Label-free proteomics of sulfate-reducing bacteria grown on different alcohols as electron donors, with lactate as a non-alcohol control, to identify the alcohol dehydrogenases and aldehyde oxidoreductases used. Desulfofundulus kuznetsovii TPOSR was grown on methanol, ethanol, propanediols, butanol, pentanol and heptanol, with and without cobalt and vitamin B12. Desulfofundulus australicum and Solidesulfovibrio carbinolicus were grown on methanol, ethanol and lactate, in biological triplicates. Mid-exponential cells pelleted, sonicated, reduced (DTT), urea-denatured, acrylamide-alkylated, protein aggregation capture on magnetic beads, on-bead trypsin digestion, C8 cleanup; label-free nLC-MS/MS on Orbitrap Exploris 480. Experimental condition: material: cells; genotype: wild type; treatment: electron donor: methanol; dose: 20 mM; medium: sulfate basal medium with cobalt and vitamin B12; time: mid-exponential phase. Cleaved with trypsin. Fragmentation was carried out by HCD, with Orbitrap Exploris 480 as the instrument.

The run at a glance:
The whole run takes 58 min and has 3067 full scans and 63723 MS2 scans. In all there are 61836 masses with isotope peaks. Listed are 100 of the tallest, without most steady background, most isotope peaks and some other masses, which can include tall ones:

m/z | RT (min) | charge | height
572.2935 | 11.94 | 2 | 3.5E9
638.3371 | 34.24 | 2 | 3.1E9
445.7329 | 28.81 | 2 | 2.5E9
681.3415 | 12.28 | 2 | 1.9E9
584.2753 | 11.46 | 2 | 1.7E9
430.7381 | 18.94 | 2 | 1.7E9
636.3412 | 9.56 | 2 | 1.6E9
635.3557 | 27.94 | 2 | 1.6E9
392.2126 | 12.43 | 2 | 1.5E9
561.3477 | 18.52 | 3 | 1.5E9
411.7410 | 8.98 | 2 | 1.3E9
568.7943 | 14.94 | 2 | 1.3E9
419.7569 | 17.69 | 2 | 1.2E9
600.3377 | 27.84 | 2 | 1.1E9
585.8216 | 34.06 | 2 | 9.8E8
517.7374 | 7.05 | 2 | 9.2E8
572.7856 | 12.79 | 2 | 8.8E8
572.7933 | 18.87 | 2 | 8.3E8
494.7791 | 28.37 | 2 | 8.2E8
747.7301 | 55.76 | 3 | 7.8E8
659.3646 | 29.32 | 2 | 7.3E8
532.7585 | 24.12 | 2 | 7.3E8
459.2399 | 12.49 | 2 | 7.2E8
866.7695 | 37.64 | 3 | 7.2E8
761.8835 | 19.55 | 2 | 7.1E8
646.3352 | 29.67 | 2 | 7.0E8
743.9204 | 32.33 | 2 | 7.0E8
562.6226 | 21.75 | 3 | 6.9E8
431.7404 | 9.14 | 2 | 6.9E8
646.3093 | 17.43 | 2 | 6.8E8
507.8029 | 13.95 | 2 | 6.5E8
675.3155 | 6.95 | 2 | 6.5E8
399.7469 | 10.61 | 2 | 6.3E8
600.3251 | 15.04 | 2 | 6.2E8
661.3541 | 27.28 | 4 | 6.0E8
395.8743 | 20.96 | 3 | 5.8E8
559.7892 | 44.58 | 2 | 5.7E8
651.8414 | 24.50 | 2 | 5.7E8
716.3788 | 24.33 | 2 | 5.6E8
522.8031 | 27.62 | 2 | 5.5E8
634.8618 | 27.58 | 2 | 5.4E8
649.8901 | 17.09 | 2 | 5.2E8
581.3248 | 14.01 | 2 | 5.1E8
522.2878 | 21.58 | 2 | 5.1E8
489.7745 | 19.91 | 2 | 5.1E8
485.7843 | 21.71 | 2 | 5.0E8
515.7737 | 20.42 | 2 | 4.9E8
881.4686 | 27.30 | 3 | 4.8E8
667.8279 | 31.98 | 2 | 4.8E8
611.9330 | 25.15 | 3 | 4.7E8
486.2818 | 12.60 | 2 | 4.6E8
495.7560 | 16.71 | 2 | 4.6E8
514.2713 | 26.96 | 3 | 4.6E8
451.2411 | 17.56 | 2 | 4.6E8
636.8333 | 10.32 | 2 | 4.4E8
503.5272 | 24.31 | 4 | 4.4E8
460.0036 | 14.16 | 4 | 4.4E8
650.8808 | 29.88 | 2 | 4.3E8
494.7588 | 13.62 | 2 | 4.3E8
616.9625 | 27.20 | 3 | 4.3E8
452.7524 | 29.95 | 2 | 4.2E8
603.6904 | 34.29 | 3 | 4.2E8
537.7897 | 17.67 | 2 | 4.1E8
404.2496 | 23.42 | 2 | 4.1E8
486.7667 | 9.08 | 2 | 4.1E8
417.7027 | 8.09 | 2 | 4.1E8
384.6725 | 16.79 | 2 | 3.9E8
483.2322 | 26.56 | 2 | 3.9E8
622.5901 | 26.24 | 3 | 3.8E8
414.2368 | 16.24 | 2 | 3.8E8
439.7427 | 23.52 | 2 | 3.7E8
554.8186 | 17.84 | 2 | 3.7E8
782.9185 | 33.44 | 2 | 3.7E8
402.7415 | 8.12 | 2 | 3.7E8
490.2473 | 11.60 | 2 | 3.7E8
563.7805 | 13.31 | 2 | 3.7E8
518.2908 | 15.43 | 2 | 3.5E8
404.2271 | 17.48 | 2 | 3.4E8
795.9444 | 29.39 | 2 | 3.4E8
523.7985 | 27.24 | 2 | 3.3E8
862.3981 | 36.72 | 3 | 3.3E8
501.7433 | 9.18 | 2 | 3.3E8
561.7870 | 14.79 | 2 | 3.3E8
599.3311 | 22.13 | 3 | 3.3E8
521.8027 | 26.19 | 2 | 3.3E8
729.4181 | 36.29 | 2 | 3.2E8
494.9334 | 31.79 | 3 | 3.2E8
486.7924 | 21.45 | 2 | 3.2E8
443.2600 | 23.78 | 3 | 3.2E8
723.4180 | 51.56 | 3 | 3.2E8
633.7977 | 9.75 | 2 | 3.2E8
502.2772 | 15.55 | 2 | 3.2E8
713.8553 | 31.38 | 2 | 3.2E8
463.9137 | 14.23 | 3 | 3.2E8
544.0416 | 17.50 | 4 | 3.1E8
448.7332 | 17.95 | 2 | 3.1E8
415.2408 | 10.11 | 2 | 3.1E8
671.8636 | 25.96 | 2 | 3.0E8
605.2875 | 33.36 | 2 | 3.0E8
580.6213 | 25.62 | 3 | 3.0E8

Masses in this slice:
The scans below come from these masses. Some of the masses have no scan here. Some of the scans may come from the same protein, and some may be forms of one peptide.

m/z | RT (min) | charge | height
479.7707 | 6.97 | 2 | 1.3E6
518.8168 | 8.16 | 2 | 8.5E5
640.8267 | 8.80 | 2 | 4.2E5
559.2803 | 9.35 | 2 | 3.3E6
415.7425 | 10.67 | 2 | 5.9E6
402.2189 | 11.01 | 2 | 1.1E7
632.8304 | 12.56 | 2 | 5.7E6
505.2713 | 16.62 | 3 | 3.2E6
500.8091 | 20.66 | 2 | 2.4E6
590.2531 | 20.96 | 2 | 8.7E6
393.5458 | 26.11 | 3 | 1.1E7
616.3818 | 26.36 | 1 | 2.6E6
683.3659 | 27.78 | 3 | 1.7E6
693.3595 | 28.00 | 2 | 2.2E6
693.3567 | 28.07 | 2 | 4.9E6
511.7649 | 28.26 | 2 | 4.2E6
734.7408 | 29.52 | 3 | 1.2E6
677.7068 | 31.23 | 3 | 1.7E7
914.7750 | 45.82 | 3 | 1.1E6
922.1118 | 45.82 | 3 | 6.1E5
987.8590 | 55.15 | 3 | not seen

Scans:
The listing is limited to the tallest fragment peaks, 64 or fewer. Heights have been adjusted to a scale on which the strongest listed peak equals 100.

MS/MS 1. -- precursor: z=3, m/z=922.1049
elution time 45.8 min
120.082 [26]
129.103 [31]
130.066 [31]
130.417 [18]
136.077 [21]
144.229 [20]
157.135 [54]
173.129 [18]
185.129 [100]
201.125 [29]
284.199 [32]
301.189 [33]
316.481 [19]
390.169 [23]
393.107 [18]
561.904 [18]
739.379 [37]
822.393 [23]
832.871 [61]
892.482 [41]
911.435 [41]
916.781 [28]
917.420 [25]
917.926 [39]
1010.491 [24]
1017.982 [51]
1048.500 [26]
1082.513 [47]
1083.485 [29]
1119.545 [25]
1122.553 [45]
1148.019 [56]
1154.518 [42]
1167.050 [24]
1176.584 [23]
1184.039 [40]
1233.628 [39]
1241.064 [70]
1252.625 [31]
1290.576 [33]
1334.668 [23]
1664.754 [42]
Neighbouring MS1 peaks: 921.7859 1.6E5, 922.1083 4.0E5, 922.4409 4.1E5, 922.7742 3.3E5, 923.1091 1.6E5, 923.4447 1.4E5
What it could be:
#1 ALVDAMESIGLPYEVNEGDGAFYGPK, carrying a sodium ion in place of a proton (+21.982 Da) at an undetermined site [0.40]
Identified fragments: 301.189 = y3, 739.379 = y7, 911.435 = y9, 1154.518 = y11, 1664.754 = y15, 832.871 = y15++, 917.926 = y17++, 1017.982 = y19++, 1082.513 = y20++, 1148.019 = y21++, 1241.064 = y23++, 1290.576 = y24++, 185.129 = b2, 284.199 = b3, 129.103 = y1-H2O, 157.135 = a2, 173.129 = int. SI-CO, 201.125 = int. SI, 120.082 = Imm-F, 136.077 = Imm-Y

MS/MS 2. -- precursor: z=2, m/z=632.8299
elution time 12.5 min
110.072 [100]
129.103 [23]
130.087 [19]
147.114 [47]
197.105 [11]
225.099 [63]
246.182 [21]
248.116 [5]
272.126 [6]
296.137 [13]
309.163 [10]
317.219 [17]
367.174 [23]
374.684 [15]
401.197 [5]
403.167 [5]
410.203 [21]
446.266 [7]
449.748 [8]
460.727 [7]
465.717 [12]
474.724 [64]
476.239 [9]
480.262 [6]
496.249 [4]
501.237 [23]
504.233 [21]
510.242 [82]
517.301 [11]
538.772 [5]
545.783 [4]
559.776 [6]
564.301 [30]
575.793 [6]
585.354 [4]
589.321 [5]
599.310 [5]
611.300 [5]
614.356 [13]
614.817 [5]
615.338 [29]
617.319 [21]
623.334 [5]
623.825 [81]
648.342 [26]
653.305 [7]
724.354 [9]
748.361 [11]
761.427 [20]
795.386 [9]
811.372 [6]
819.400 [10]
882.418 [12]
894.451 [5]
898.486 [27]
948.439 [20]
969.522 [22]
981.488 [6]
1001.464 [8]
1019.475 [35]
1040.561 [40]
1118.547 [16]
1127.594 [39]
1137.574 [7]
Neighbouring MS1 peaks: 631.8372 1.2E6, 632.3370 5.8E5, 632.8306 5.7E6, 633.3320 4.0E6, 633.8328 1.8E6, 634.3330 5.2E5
What it could be:
#1 HSAAHIMAEAVK [0.99]
Identified fragments: 147.114 = y1, 246.182 = y2, 317.219 = y3, 446.266 = y4, 517.301 = y5, 648.342 = y6, 761.427 = y7, 898.486 = y8, 449.748 = y8++, 969.522 = y9, 1040.561 = y10, 1127.594 = y11, 564.301 = y11++, 225.099 = b2, 296.137 = b3, 367.174 = b4, 504.233 = b5, 617.319 = b6, 309.163 = b6++, 748.361 = b7, 374.684 = b7++, 819.400 = b8, 410.203 = b8++, 948.439 = b9, 474.724 = b9++, 1019.475 = b10, 510.242 = b10++, 1118.547 = b11, 559.776 = b11++, 129.103 = y1-H2O, 130.087 = y1-NH3, 599.310 = b6-H2O, 401.197 = b8-H2O++, 465.717 = b9-H2O++, 1001.464 = b10-H2O, 501.237 = b10-H2O++, 197.105 = a2, 476.239 = a5, 589.321 = a6, 623.825 = parent-H2O++, 272.126 = int. AEA, 403.167 = int. MAEA, 110.072 = Imm-H

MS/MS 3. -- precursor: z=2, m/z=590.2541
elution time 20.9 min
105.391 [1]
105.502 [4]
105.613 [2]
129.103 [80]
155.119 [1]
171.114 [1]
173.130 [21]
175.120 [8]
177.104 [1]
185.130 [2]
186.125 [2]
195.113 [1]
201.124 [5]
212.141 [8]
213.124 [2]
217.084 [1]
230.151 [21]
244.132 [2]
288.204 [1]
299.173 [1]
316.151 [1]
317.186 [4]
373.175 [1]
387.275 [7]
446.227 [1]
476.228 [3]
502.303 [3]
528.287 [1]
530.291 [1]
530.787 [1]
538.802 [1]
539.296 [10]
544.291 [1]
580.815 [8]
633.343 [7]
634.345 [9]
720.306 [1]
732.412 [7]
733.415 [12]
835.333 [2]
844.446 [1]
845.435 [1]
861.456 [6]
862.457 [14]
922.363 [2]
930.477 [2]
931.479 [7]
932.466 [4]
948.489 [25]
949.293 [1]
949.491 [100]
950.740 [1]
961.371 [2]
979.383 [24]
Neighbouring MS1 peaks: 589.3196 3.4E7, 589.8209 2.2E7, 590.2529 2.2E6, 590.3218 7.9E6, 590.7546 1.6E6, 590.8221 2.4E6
What it could be:
#1 SIGSDEDWDR [0.99]
Identified fragments: 175.120 = y1, 476.228 = y3, 720.306 = y5, 835.333 = y6, 922.363 = y7, 979.383 = y8, 201.124 = b2, 961.371 = y8-H2O, 173.130 = a2, 230.151 = a3, 373.175 = int. IGSD
Likely also present: TKSEVMDVLR/2 at m/z 589.32, with 288.204 = y2, 317.186 = b3, 387.275 = y3, 446.227 = b4, 502.303 = y4, 633.343 = y5, 732.412 = y6, 861.456 = y7, 948.489 = y8

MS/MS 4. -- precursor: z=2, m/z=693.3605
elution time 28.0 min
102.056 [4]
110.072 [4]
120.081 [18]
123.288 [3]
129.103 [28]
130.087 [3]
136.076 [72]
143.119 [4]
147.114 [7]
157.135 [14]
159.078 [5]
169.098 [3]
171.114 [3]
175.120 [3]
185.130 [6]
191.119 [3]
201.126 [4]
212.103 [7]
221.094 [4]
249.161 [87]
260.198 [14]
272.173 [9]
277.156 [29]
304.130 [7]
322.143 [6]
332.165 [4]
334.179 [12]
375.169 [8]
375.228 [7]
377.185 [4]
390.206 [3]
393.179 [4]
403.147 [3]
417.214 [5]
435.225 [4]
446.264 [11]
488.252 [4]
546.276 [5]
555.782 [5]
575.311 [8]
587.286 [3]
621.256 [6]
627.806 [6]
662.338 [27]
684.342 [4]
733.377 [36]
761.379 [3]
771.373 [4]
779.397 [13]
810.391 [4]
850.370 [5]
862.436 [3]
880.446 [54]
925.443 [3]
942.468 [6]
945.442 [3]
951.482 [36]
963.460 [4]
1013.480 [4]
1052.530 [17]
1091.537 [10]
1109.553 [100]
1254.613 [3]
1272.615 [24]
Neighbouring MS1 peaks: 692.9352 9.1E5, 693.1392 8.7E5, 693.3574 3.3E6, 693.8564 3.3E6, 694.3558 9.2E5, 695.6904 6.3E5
What it could be:
#1 IYGTAFASEADLK [0.90]
Identified fragments: 147.114 = y1, 260.198 = y2, 375.228 = y3, 446.264 = y4, 575.311 = y5, 662.338 = y6, 733.377 = y7, 880.446 = y8, 951.482 = y9, 1052.530 = y10, 1109.553 = y11, 1272.615 = y12, 277.156 = b2, 334.179 = b3, 435.225 = b4, 129.103 = y1-H2O, 130.087 = y1-NH3, 862.436 = y8-H2O, 1091.537 = y11-H2O, 546.276 = y11-H2O++, 1254.613 = y12-H2O, 627.806 = y12-H2O++, 417.214 = b4-H2O, 488.252 = b5-H2O, 249.161 = a2, 159.078 = int. GT, 221.094 = int. YG, 304.130 = int. YGT-H2O, 322.143 = int. YGT, 377.185 = int. GTAF, 393.179 = int. YGTA, 403.147 = int. SEAD, 102.056 = Imm-E, 120.081 = Imm-F, 136.076 = Imm-Y

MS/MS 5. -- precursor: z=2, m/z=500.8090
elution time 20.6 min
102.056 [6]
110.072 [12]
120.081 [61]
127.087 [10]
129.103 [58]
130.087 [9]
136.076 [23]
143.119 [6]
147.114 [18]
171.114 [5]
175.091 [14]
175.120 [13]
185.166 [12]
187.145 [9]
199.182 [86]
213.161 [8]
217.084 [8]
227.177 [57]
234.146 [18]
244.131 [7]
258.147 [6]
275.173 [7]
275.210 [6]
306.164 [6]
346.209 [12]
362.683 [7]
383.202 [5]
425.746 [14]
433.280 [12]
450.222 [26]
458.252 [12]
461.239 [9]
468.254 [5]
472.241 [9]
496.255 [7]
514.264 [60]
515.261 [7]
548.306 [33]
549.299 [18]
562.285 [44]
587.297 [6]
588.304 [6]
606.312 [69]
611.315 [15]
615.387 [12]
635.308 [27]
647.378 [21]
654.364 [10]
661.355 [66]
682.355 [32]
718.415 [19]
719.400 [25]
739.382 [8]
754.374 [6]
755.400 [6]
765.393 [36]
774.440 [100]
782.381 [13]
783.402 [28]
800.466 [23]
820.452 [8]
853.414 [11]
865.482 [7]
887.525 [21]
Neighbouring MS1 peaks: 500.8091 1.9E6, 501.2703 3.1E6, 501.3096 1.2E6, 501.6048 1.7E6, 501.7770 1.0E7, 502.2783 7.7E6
What it could be:
#1 ILIVTDAQK [0.99]
Identified fragments: 147.114 = y1, 275.173 = y2, 346.209 = y3, 461.239 = y4, 562.285 = y5, 661.355 = y6, 774.440 = y7, 887.525 = y8, 227.177 = b2, 129.103 = y1-H2O, 130.087 = y1-NH3, 258.147 = y2-NH3, 199.182 = a2
Likely also present: ERIDPATLGVSESK/3 at m/z 501.27, with 234.146 = y2, 450.222 = y4, 514.264 = b4, 606.312 = y6, 611.315 = b5, 682.355 = b6, 719.400 = y7, 783.402 = b7

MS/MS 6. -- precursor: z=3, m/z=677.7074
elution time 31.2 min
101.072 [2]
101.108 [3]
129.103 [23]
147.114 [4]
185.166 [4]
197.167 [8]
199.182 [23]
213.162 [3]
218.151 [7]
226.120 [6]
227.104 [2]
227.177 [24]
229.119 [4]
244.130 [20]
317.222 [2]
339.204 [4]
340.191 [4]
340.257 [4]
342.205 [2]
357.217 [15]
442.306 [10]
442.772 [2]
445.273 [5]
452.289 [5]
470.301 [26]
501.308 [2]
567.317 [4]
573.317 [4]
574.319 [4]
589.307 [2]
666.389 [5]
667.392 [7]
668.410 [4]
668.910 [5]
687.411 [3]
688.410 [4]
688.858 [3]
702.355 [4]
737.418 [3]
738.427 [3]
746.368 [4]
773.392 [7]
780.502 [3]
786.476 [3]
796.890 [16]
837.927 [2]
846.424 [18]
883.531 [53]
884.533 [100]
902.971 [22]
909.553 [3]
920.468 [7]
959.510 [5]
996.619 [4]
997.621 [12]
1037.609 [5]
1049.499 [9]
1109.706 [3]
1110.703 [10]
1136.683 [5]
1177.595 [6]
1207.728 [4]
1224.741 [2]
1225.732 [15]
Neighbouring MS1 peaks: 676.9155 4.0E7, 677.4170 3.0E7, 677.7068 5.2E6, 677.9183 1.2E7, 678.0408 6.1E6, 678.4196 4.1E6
What it could be:
#1 ILIVTDAQKEFAEQAQAR [0.99]
Identified fragments: 573.317 = y5, 702.355 = y6, 773.392 = y7, 920.468 = y8, 1049.499 = y9, 1177.595 = y10, 589.307 = y10++, 688.858 = y12++, 746.368 = y13++, 796.890 = y14++, 846.424 = y15++, 902.971 = y16++, 959.510 = y17++, 227.177 = b2, 340.257 = b3, 837.927 = y15-NH3++, 199.182 = a2, 101.072 = Imm-Q, 101.108 = Imm-K

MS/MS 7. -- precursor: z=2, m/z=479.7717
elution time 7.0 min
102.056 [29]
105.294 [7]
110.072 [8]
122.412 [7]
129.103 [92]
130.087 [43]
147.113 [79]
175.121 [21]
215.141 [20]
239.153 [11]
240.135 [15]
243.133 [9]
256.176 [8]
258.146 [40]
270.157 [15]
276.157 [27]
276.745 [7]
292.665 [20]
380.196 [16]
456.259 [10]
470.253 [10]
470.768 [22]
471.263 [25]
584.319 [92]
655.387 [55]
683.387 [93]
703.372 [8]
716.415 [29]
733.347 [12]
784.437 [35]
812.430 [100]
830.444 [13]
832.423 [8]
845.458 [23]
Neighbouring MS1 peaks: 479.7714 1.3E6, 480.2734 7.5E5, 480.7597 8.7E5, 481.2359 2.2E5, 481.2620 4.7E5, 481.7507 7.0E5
What it could be:
#1 VREAQVEK [0.85]
Identified fragments: 147.113 = y1, 276.157 = y2, 703.372 = y6, 256.176 = b2, 456.259 = b4, 584.319 = b5, 292.665 = b5++, 683.387 = b6, 812.430 = b7, 129.103 = y1-H2O, 130.087 = y1-NH3, 258.146 = y2-H2O, 239.153 = b2-NH3, 784.437 = a7, 470.768 = parent-H2O++, 471.263 = parent-NH3++, 102.056 = Imm-E

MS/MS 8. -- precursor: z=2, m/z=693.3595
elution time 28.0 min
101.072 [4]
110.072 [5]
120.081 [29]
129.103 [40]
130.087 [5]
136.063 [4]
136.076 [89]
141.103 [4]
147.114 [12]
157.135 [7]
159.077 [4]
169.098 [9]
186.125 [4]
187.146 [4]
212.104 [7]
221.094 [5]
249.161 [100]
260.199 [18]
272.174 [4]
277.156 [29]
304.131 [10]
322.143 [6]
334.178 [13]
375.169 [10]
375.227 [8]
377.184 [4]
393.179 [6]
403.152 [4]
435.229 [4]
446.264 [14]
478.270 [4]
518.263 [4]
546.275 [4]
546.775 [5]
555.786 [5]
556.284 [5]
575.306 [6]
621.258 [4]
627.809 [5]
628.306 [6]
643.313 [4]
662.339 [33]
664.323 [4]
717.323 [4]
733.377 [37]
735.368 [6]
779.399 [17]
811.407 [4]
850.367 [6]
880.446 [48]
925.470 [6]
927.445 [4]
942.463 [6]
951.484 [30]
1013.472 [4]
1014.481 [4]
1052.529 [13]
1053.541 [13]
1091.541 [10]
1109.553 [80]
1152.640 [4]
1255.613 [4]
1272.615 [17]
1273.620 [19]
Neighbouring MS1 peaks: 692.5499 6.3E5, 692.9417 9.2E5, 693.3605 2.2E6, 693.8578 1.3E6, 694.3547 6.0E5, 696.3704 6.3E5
The same precursor as scan 4 and at about the same time. The peaks in common include scan 4's y5, y6, y7, y8, y9, y10, y11 and y12.
What it could be:
#1 IYGTAFASEADLK [0.99]
Identified fragments: 147.114 = y1, 260.199 = y2, 375.227 = y3, 446.264 = y4, 575.306 = y5, 662.339 = y6, 733.377 = y7, 880.446 = y8, 951.484 = y9, 1052.529 = y10, 1109.553 = y11, 1272.615 = y12, 277.156 = b2, 334.178 = b3, 435.229 = b4, 811.407 = b8, 129.103 = y1-H2O, 130.087 = y1-NH3, 1091.541 = y11-H2O, 546.275 = y11-H2O++, 627.809 = y12-H2O++, 249.161 = a2, 159.077 = int. GT, 221.094 = int. YG, 304.131 = int. YGT-H2O, 322.143 = int. YGT, 377.184 = int. GTAF, 393.179 = int. YGTA, 120.081 = Imm-F, 136.076 = Imm-Y, 628.306 = y12-H2O++ isotope, 1053.541 = y10 isotope, 1273.620 = y12 isotope

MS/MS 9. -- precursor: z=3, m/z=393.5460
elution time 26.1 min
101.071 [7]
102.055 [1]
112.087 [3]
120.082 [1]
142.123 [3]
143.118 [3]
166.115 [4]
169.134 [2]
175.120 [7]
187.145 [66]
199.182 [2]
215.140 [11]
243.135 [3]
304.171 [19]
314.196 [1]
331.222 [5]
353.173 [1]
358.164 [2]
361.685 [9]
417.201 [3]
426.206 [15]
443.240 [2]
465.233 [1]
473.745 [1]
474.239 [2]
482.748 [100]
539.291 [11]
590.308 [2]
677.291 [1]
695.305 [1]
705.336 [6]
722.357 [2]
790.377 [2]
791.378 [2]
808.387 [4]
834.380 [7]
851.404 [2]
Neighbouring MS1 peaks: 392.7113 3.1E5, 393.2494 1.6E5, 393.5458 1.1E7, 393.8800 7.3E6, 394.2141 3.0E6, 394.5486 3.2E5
What it could be:
#1 TIIEDFERR [0.99]
Identified fragments: 175.120 = y1, 331.222 = y2, 166.115 = y2++, 304.171 = y4++, 722.357 = y5, 361.685 = y5++, 851.404 = y6, 426.206 = y6++, 482.748 = y7++, 539.291 = y8++, 215.140 = b2, 314.196 = y2-NH3, 443.240 = y3-NH3, 590.308 = y4-NH3, 705.336 = y5-NH3, 353.173 = y5-NH3++, 834.380 = y6-NH3, 417.201 = y6-H2O++, 473.745 = y7-H2O++, 474.239 = y7-NH3++, 187.145 = a2, 243.135 = int. IE, 358.164 = int. IED, 102.055 = Imm-E, 112.087 = Imm-R-NH3, 120.082 = Imm-F

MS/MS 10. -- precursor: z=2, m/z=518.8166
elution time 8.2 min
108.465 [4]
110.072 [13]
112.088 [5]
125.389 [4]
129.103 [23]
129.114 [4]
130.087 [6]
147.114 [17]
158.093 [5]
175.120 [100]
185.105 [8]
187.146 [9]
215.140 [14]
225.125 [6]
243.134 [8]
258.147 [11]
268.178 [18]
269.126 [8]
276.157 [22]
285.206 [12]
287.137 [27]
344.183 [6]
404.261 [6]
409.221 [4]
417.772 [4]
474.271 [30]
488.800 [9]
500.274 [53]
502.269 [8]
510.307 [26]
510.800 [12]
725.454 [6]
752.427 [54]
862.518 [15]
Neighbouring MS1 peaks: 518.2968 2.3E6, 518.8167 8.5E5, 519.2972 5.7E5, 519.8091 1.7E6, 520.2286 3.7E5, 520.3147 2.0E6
What it could be:
#1 KRPVMLHR [0.85]
Identified fragments: 175.120 = y1, 752.427 = y6, 285.206 = b2, 725.454 = b6, 862.518 = b7, 158.093 = y1-NH3, 268.178 = b2-NH3, 510.307 = parent-NH3++, 110.072 = Imm-H, 112.088 = Imm-R-NH3, 129.114 = Imm-R

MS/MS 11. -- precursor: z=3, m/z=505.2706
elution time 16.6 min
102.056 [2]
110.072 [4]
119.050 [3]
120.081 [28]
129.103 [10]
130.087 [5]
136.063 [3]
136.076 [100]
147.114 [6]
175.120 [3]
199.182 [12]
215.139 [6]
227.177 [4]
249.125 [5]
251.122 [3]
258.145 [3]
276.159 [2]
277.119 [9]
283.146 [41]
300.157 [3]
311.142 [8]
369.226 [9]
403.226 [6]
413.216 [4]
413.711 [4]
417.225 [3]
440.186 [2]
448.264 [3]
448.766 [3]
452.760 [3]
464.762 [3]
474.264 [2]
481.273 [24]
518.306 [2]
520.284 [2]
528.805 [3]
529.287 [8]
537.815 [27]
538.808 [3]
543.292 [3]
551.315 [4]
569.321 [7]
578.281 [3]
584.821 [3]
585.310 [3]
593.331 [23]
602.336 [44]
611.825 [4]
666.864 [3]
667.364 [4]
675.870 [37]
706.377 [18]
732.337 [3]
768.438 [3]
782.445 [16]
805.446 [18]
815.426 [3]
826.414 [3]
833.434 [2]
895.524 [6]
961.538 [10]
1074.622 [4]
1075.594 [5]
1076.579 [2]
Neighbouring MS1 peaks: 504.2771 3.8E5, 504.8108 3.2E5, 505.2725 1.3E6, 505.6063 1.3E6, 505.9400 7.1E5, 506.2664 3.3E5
What it could be:
#1 YFELGVVHRHEK [0.99]
Identified fragments: 147.114 = y1, 276.159 = y2, 413.216 = y3, 569.321 = y4, 706.377 = y5, 805.446 = y6, 403.226 = y6++, 452.760 = y7++, 961.538 = y8, 481.273 = y8++, 1074.622 = y9, 537.815 = y9++, 602.336 = y10++, 675.870 = y11++, 311.142 = b2, 440.186 = b3, 129.103 = y1-H2O, 130.087 = y1-NH3, 258.145 = y2-H2O, 528.805 = y9-H2O++, 593.331 = y10-H2O++, 666.864 = y11-H2O++, 667.364 = y11-NH3++, 283.146 = a2, 249.125 = int. FE-CO, 277.119 = int. FE, 300.157 = int. ELG, 102.056 = Imm-E, 110.072 = Imm-H, 120.081 = Imm-F, 136.076 = Imm-Y

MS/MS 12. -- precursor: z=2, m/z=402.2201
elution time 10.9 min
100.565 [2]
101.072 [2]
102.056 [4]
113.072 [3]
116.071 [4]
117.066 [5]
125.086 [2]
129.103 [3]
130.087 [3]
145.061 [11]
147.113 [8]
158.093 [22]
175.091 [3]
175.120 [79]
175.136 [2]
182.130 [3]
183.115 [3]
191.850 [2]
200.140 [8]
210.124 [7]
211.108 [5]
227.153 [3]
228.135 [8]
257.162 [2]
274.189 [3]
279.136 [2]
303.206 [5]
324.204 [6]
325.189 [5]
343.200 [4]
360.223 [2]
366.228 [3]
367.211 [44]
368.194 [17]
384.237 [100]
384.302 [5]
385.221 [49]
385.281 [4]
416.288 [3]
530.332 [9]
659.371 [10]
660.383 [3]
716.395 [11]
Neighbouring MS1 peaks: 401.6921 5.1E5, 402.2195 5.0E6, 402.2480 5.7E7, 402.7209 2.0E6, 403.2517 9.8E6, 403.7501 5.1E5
What it could be:
#1 SGENLGVK [0.90]
Identified fragments: 147.113 = y1, 303.206 = y3, 416.288 = y4, 530.332 = y5, 659.371 = y6, 716.395 = y7, 145.061 = b2, 129.103 = y1-H2O, 130.087 = y1-NH3, 117.066 = a2, 102.056 = Imm-E

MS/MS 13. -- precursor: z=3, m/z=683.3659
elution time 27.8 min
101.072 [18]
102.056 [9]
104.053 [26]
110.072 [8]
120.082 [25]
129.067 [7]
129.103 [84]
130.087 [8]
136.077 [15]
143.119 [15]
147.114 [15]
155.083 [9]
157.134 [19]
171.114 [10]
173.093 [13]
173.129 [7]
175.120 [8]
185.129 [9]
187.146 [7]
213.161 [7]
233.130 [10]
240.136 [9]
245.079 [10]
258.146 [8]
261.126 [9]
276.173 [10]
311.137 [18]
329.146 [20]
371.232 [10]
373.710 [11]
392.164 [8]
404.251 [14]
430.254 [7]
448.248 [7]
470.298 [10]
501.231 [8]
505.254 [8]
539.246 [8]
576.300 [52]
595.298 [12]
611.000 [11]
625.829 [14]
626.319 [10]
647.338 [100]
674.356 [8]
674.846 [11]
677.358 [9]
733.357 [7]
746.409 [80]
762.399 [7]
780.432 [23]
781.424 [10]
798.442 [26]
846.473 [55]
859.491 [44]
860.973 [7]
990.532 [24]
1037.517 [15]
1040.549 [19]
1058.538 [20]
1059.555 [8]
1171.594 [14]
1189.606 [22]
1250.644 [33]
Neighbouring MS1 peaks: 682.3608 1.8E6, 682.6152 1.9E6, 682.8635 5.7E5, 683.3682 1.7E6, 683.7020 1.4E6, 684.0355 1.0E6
What it could be:
#1 EAQVEKIPYMLVAGDKEK [0.99]
Identified fragments: 147.114 = y1, 404.251 = y3, 576.300 = y5, 647.338 = y6, 746.409 = y7, 373.710 = y7++, 859.491 = y8, 430.254 = y8++, 990.532 = y9, 1250.644 = y11, 625.829 = y11++, 329.146 = b3, 798.442 = b7, 448.248 = b8++, 1058.538 = b9, 1189.606 = b10, 595.298 = b10++, 129.103 = y1-H2O, 130.087 = y1-NH3, 258.146 = y2-H2O, 311.137 = b3-H2O, 539.246 = b5-H2O, 780.432 = b7-H2O, 781.424 = b7-NH3, 1040.549 = b9-H2O, 1171.594 = b10-H2O, 102.056 = a1, 173.093 = a2, 677.358 = parent-H2O+++, 129.067 = int. AG, 143.119 = int. VA-CO, 171.114 = int. VA, 213.161 = int. LV, 233.130 = int. PY-CO, 261.126 = int. PY, 371.232 = int. EKI, 392.164 = int. PYM, 470.298 = int. VEKI, 101.072 = Imm-Q, 104.053 = Imm-M, 136.077 = Imm-Y

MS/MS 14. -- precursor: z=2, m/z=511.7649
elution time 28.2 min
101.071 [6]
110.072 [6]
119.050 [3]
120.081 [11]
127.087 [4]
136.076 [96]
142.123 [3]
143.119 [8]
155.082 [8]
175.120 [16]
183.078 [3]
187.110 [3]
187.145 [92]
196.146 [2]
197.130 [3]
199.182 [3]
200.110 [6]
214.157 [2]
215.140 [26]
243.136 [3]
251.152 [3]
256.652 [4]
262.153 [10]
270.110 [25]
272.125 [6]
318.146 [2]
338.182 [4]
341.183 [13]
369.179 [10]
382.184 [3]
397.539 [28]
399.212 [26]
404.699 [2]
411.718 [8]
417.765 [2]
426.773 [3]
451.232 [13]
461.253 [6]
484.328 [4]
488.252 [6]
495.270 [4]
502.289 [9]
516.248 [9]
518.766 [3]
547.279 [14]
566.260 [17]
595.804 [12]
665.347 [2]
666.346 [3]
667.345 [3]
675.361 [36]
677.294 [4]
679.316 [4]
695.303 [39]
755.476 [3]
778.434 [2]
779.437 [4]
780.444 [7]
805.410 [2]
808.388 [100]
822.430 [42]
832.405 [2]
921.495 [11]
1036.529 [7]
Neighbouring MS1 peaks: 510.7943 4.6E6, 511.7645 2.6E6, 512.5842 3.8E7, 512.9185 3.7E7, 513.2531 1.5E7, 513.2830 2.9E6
Compared with scan 9, this peptide measures about 156.10 Da lighter. The peaks in common include that scan's b2 and y1. Shifted by that mass, divided by the ion's charge: scan 9's y5 to 566.260 (y4 here), y6 to 695.303 (y5 here), y7++ to 404.699 (y6++ here).
What it could be:
#1 TIIEDFER [0.99]
Identified fragments: 175.120 = y1, 451.232 = y3, 566.260 = y4, 695.303 = y5, 808.388 = y6, 404.699 = y6++, 215.140 = b2, 677.294 = y5-H2O, 197.130 = b2-H2O, 187.145 = a2, 120.081 = Imm-F

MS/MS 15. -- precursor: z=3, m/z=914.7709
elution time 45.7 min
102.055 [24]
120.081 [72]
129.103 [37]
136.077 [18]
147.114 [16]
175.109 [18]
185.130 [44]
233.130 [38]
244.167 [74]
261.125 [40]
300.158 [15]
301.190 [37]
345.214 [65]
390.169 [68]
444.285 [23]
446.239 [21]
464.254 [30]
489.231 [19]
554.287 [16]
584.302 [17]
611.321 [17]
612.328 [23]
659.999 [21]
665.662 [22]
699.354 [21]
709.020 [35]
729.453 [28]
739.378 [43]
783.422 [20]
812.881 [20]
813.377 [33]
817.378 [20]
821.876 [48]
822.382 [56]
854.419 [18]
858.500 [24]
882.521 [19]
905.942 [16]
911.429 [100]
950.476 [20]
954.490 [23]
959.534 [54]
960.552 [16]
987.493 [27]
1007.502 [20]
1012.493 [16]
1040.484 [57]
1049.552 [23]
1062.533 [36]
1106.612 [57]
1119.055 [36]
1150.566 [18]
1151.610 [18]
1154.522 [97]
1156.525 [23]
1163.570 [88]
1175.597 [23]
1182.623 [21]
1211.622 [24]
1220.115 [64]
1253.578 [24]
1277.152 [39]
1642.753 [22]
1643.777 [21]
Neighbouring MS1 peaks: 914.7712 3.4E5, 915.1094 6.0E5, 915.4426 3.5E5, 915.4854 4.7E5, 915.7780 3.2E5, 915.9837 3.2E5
What it could be:
#1 ALVDAMESIGLPYEVNEGDGAFYGPK [0.99]
Identified fragments: 147.114 = y1, 244.167 = y2, 301.190 = y3, 464.254 = y4, 611.321 = y5, 739.378 = y7, 854.419 = y8, 911.429 = y9, 1040.484 = y10, 1154.522 = y11, 1253.578 = y12, 1642.753 = y15, 821.876 = y15++, 185.130 = b2, 817.378 = b8, 987.493 = b10, 129.103 = y1-H2O, 812.881 = y15-H2O++, 813.377 = y15-NH3++, 390.169 = int. PYE, 102.055 = Imm-E, 120.081 = Imm-F, 136.077 = Imm-Y, 822.382 = y15++ isotope
Likely also present: TTPEGSIKPFEGKPEPGDLESELLFTETALVTPK/4 at m/z 915.23, with 300.158 = b3, 345.214 = y3, 444.285 = y4, 729.453 = y7, 858.500 = y8, 1106.612 = y10

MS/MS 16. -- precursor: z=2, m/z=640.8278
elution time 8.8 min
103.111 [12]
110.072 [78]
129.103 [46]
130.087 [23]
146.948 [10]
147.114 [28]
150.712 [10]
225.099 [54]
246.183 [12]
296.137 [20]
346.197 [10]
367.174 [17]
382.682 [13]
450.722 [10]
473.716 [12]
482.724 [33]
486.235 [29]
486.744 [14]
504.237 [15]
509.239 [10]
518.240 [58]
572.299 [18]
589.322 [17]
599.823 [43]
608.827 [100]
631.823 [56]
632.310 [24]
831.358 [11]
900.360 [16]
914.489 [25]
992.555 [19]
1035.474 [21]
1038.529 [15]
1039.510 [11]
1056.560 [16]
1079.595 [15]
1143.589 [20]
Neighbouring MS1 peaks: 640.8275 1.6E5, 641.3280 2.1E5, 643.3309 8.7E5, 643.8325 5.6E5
Relative to scan 2, the neutral mass is about 16.00 Da heavier. Shared peaks include scan 2's b2, b3, b4, b5, y1 and y2. Shifted by that mass, divided by the ion's charge: scan 2's b7++ to 382.682, b9++ to 482.724, b10 to 1035.474, b10++ to 518.240, y8 to 914.489.
What it could be:
#1 HSAAHIM(+15.99)AEAVK [0.99]
Identified fragments: 147.114 = y1, 246.183 = y2, 914.489 = y8, 1056.560 = y10, 1143.589 = y11, 572.299 = y11++, 225.099 = b2, 296.137 = b3, 367.174 = b4, 504.237 = b5, 382.682 = b7++, 482.724 = b9++, 1035.474 = b10, 518.240 = b10++, 129.103 = y1-H2O, 130.087 = y1-NH3, 992.555 = y10-CH4SO, 1079.595 = y11-CH4SO, 473.716 = b9-H2O++, 509.239 = b10-H2O++, 608.827 = parent-CH4SO++, 631.823 = parent-H2O++, 632.310 = parent-NH3++, 110.072 = Imm-H

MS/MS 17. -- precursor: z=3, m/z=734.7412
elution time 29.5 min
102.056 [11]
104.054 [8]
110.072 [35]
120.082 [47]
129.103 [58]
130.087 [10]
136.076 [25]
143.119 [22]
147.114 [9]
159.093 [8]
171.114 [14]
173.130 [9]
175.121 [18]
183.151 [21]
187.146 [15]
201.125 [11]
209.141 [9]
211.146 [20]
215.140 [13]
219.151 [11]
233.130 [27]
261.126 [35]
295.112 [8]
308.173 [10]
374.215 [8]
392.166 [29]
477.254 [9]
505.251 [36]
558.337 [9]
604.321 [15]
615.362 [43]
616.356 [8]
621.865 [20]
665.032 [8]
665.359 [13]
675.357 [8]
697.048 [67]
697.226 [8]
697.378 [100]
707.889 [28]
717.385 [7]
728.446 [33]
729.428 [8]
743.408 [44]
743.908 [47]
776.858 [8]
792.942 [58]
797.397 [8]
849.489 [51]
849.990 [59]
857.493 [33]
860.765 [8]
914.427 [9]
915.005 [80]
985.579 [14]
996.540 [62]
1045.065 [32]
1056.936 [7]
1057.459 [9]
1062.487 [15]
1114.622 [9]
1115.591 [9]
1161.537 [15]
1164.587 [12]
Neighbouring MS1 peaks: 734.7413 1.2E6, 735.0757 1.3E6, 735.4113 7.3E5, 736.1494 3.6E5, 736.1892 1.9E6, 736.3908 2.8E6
What it could be:
#1 IPYMLVAGDKEKELGGLNVR [0.99]
Identified fragments: 175.121 = y1, 558.337 = y5, 615.362 = y6, 728.446 = y7, 857.493 = y8, 985.579 = y9, 1114.622 = y10, 621.865 = y11++, 707.889 = y13++, 743.408 = y14++, 792.942 = y15++, 849.489 = y16++, 915.005 = y17++, 996.540 = y18++, 1045.065 = y19++, 697.048 = y19+++, 211.146 = b2, 374.215 = b3, 505.251 = b4, 183.151 = a2, 477.254 = a4, 143.119 = int. VA-CO, 171.114 = int. VA, 233.130 = int. PY-CO, 261.126 = int. PY, 295.112 = int. YM, 392.166 = int. PYM, 604.321 = int. PYMLV, 675.357 = int. PYMLVA, 102.056 = Imm-E, 104.054 = Imm-M, 136.076 = Imm-Y, 697.378 = y19+++ isotope, 743.908 = y14++ isotope, 849.990 = y16++ isotope

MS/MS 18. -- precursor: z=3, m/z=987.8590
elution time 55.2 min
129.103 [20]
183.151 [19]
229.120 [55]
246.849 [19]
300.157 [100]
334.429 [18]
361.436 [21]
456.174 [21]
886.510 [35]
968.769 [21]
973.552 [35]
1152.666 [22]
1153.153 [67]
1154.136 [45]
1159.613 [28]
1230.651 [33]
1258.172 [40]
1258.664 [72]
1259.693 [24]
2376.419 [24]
What it could be:
#1 DLAFPLPEDAHELALVAADSPMGLSIIR [0.90]
Identified fragments: 886.510 = y8, 973.552 = y9, 1159.613 = y11, 1230.651 = y12, 1258.172 = y24++, 229.120 = b2, 300.157 = b3, 1258.664 = y24++ isotope

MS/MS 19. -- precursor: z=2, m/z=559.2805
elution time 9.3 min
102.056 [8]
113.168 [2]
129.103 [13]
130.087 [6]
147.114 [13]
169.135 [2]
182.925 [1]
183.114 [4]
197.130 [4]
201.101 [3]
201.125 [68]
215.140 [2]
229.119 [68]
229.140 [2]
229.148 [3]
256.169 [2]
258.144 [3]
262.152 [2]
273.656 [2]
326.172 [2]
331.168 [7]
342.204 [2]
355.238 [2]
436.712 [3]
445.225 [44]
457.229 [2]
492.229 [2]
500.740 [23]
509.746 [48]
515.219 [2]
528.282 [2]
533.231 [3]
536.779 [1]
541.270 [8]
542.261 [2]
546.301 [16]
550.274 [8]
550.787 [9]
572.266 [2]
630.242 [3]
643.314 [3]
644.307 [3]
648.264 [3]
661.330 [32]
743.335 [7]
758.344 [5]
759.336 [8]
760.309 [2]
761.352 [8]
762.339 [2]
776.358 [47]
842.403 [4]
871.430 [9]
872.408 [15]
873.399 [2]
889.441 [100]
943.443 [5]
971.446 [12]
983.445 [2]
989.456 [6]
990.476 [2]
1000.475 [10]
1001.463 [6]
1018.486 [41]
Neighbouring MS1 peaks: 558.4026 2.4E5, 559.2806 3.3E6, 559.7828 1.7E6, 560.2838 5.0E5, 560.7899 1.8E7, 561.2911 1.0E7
What it could be:
#1 VELDDRNEK [0.99]
Identified fragments: 147.114 = y1, 546.301 = y4, 273.656 = y4++, 661.330 = y5, 331.168 = y5++, 776.358 = y6, 889.441 = y7, 445.225 = y7++, 1018.486 = y8, 509.746 = y8++, 229.119 = b2, 342.204 = b3, 457.229 = b4, 842.403 = b7, 971.446 = b8, 129.103 = y1-H2O, 130.087 = y1-NH3, 258.144 = y2-H2O, 643.314 = y5-H2O, 644.307 = y5-NH3, 758.344 = y6-H2O, 759.336 = y6-NH3, 871.430 = y7-H2O, 872.408 = y7-NH3, 436.712 = y7-NH3++, 1000.475 = y8-H2O, 1001.463 = y8-NH3, 500.740 = y8-H2O++, 201.125 = a2, 550.274 = parent-H2O++, 102.056 = Imm-E

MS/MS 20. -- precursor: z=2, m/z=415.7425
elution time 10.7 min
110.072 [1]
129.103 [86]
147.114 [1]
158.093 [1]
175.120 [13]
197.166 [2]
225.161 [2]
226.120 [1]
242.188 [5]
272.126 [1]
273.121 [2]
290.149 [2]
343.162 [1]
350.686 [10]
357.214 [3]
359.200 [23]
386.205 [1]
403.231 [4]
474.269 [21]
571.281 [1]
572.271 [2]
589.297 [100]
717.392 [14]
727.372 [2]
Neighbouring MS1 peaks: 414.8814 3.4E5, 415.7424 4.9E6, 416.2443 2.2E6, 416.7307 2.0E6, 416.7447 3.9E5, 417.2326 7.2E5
What it could be:
#1 LKDALDR [0.98]
Identified fragments: 175.120 = y1, 290.149 = y2, 403.231 = y3, 474.269 = y4, 589.297 = y5, 717.392 = y6, 359.200 = y6++, 242.188 = b2, 357.214 = b3, 158.093 = y1-NH3, 273.121 = y2-NH3, 386.205 = y3-NH3, 571.281 = y5-H2O, 572.271 = y5-NH3, 350.686 = y6-NH3++, 225.161 = b2-NH3

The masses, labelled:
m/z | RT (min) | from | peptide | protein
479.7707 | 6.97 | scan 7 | VREAQVEK | thrS
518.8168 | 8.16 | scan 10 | KRPVMLHR | thrS
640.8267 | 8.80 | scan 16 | HSAAHIM(+15.99)AEAVK | thrS
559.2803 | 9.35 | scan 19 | VELDDRNEK | thrS
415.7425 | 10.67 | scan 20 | LKDALDR | thrS
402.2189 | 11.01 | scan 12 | SGENLGVK | thrS
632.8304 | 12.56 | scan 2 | HSAAHIMAEAVK | thrS
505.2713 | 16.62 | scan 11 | YFELGVVHRHEK | thrS
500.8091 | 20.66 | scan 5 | ILIVTDAQK | thrS
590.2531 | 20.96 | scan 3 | SIGSDEDWDR | thrS
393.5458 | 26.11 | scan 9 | TIIEDFERR | thrS
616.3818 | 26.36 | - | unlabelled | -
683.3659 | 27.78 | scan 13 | EAQVEKIPYMLVAGDKEK | thrS
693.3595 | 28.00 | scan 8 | IYGTAFASEADLK | thrS
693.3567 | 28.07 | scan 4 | IYGTAFASEADLK | thrS
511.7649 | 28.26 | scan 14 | TIIEDFER | thrS
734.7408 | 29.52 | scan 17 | IPYMLVAGDKEKELGGLNVR | thrS
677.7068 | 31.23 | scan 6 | ILIVTDAQKEFAEQAQAR | thrS
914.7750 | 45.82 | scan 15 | ALVDAMESIGLPYEVNEGDGAFYGPK | thrS
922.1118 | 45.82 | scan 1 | ALVDAMESIGLPYEVNEGDGAFYGPK with a sodium ion in place of a proton (+21.982 Da) (unlocalised) (only a guess) | thrS, if the peptide is right
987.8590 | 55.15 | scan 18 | DLAFPLPEDAHELALVAADSPMGLSIIR | thrS

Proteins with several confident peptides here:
- Scans 2, 3, 4, 5, 6, 7, 8, 9, 10, 11, 12, 13, 14, 15, 16, 17, 18, 19 and 20: 17 peptides of Threonine--tRNA ligase (thrS, A0A4P6HMY1, Solidesulfovibrio carbinolicus). These scans cover residues 45-84, 217-229, 275-283, 355-366, 426-435, 439-464, 469-475, 504-511, 543-560, 568-576, 581-608 and 611-618 of its 647 residues. Scan 1 may belong here too.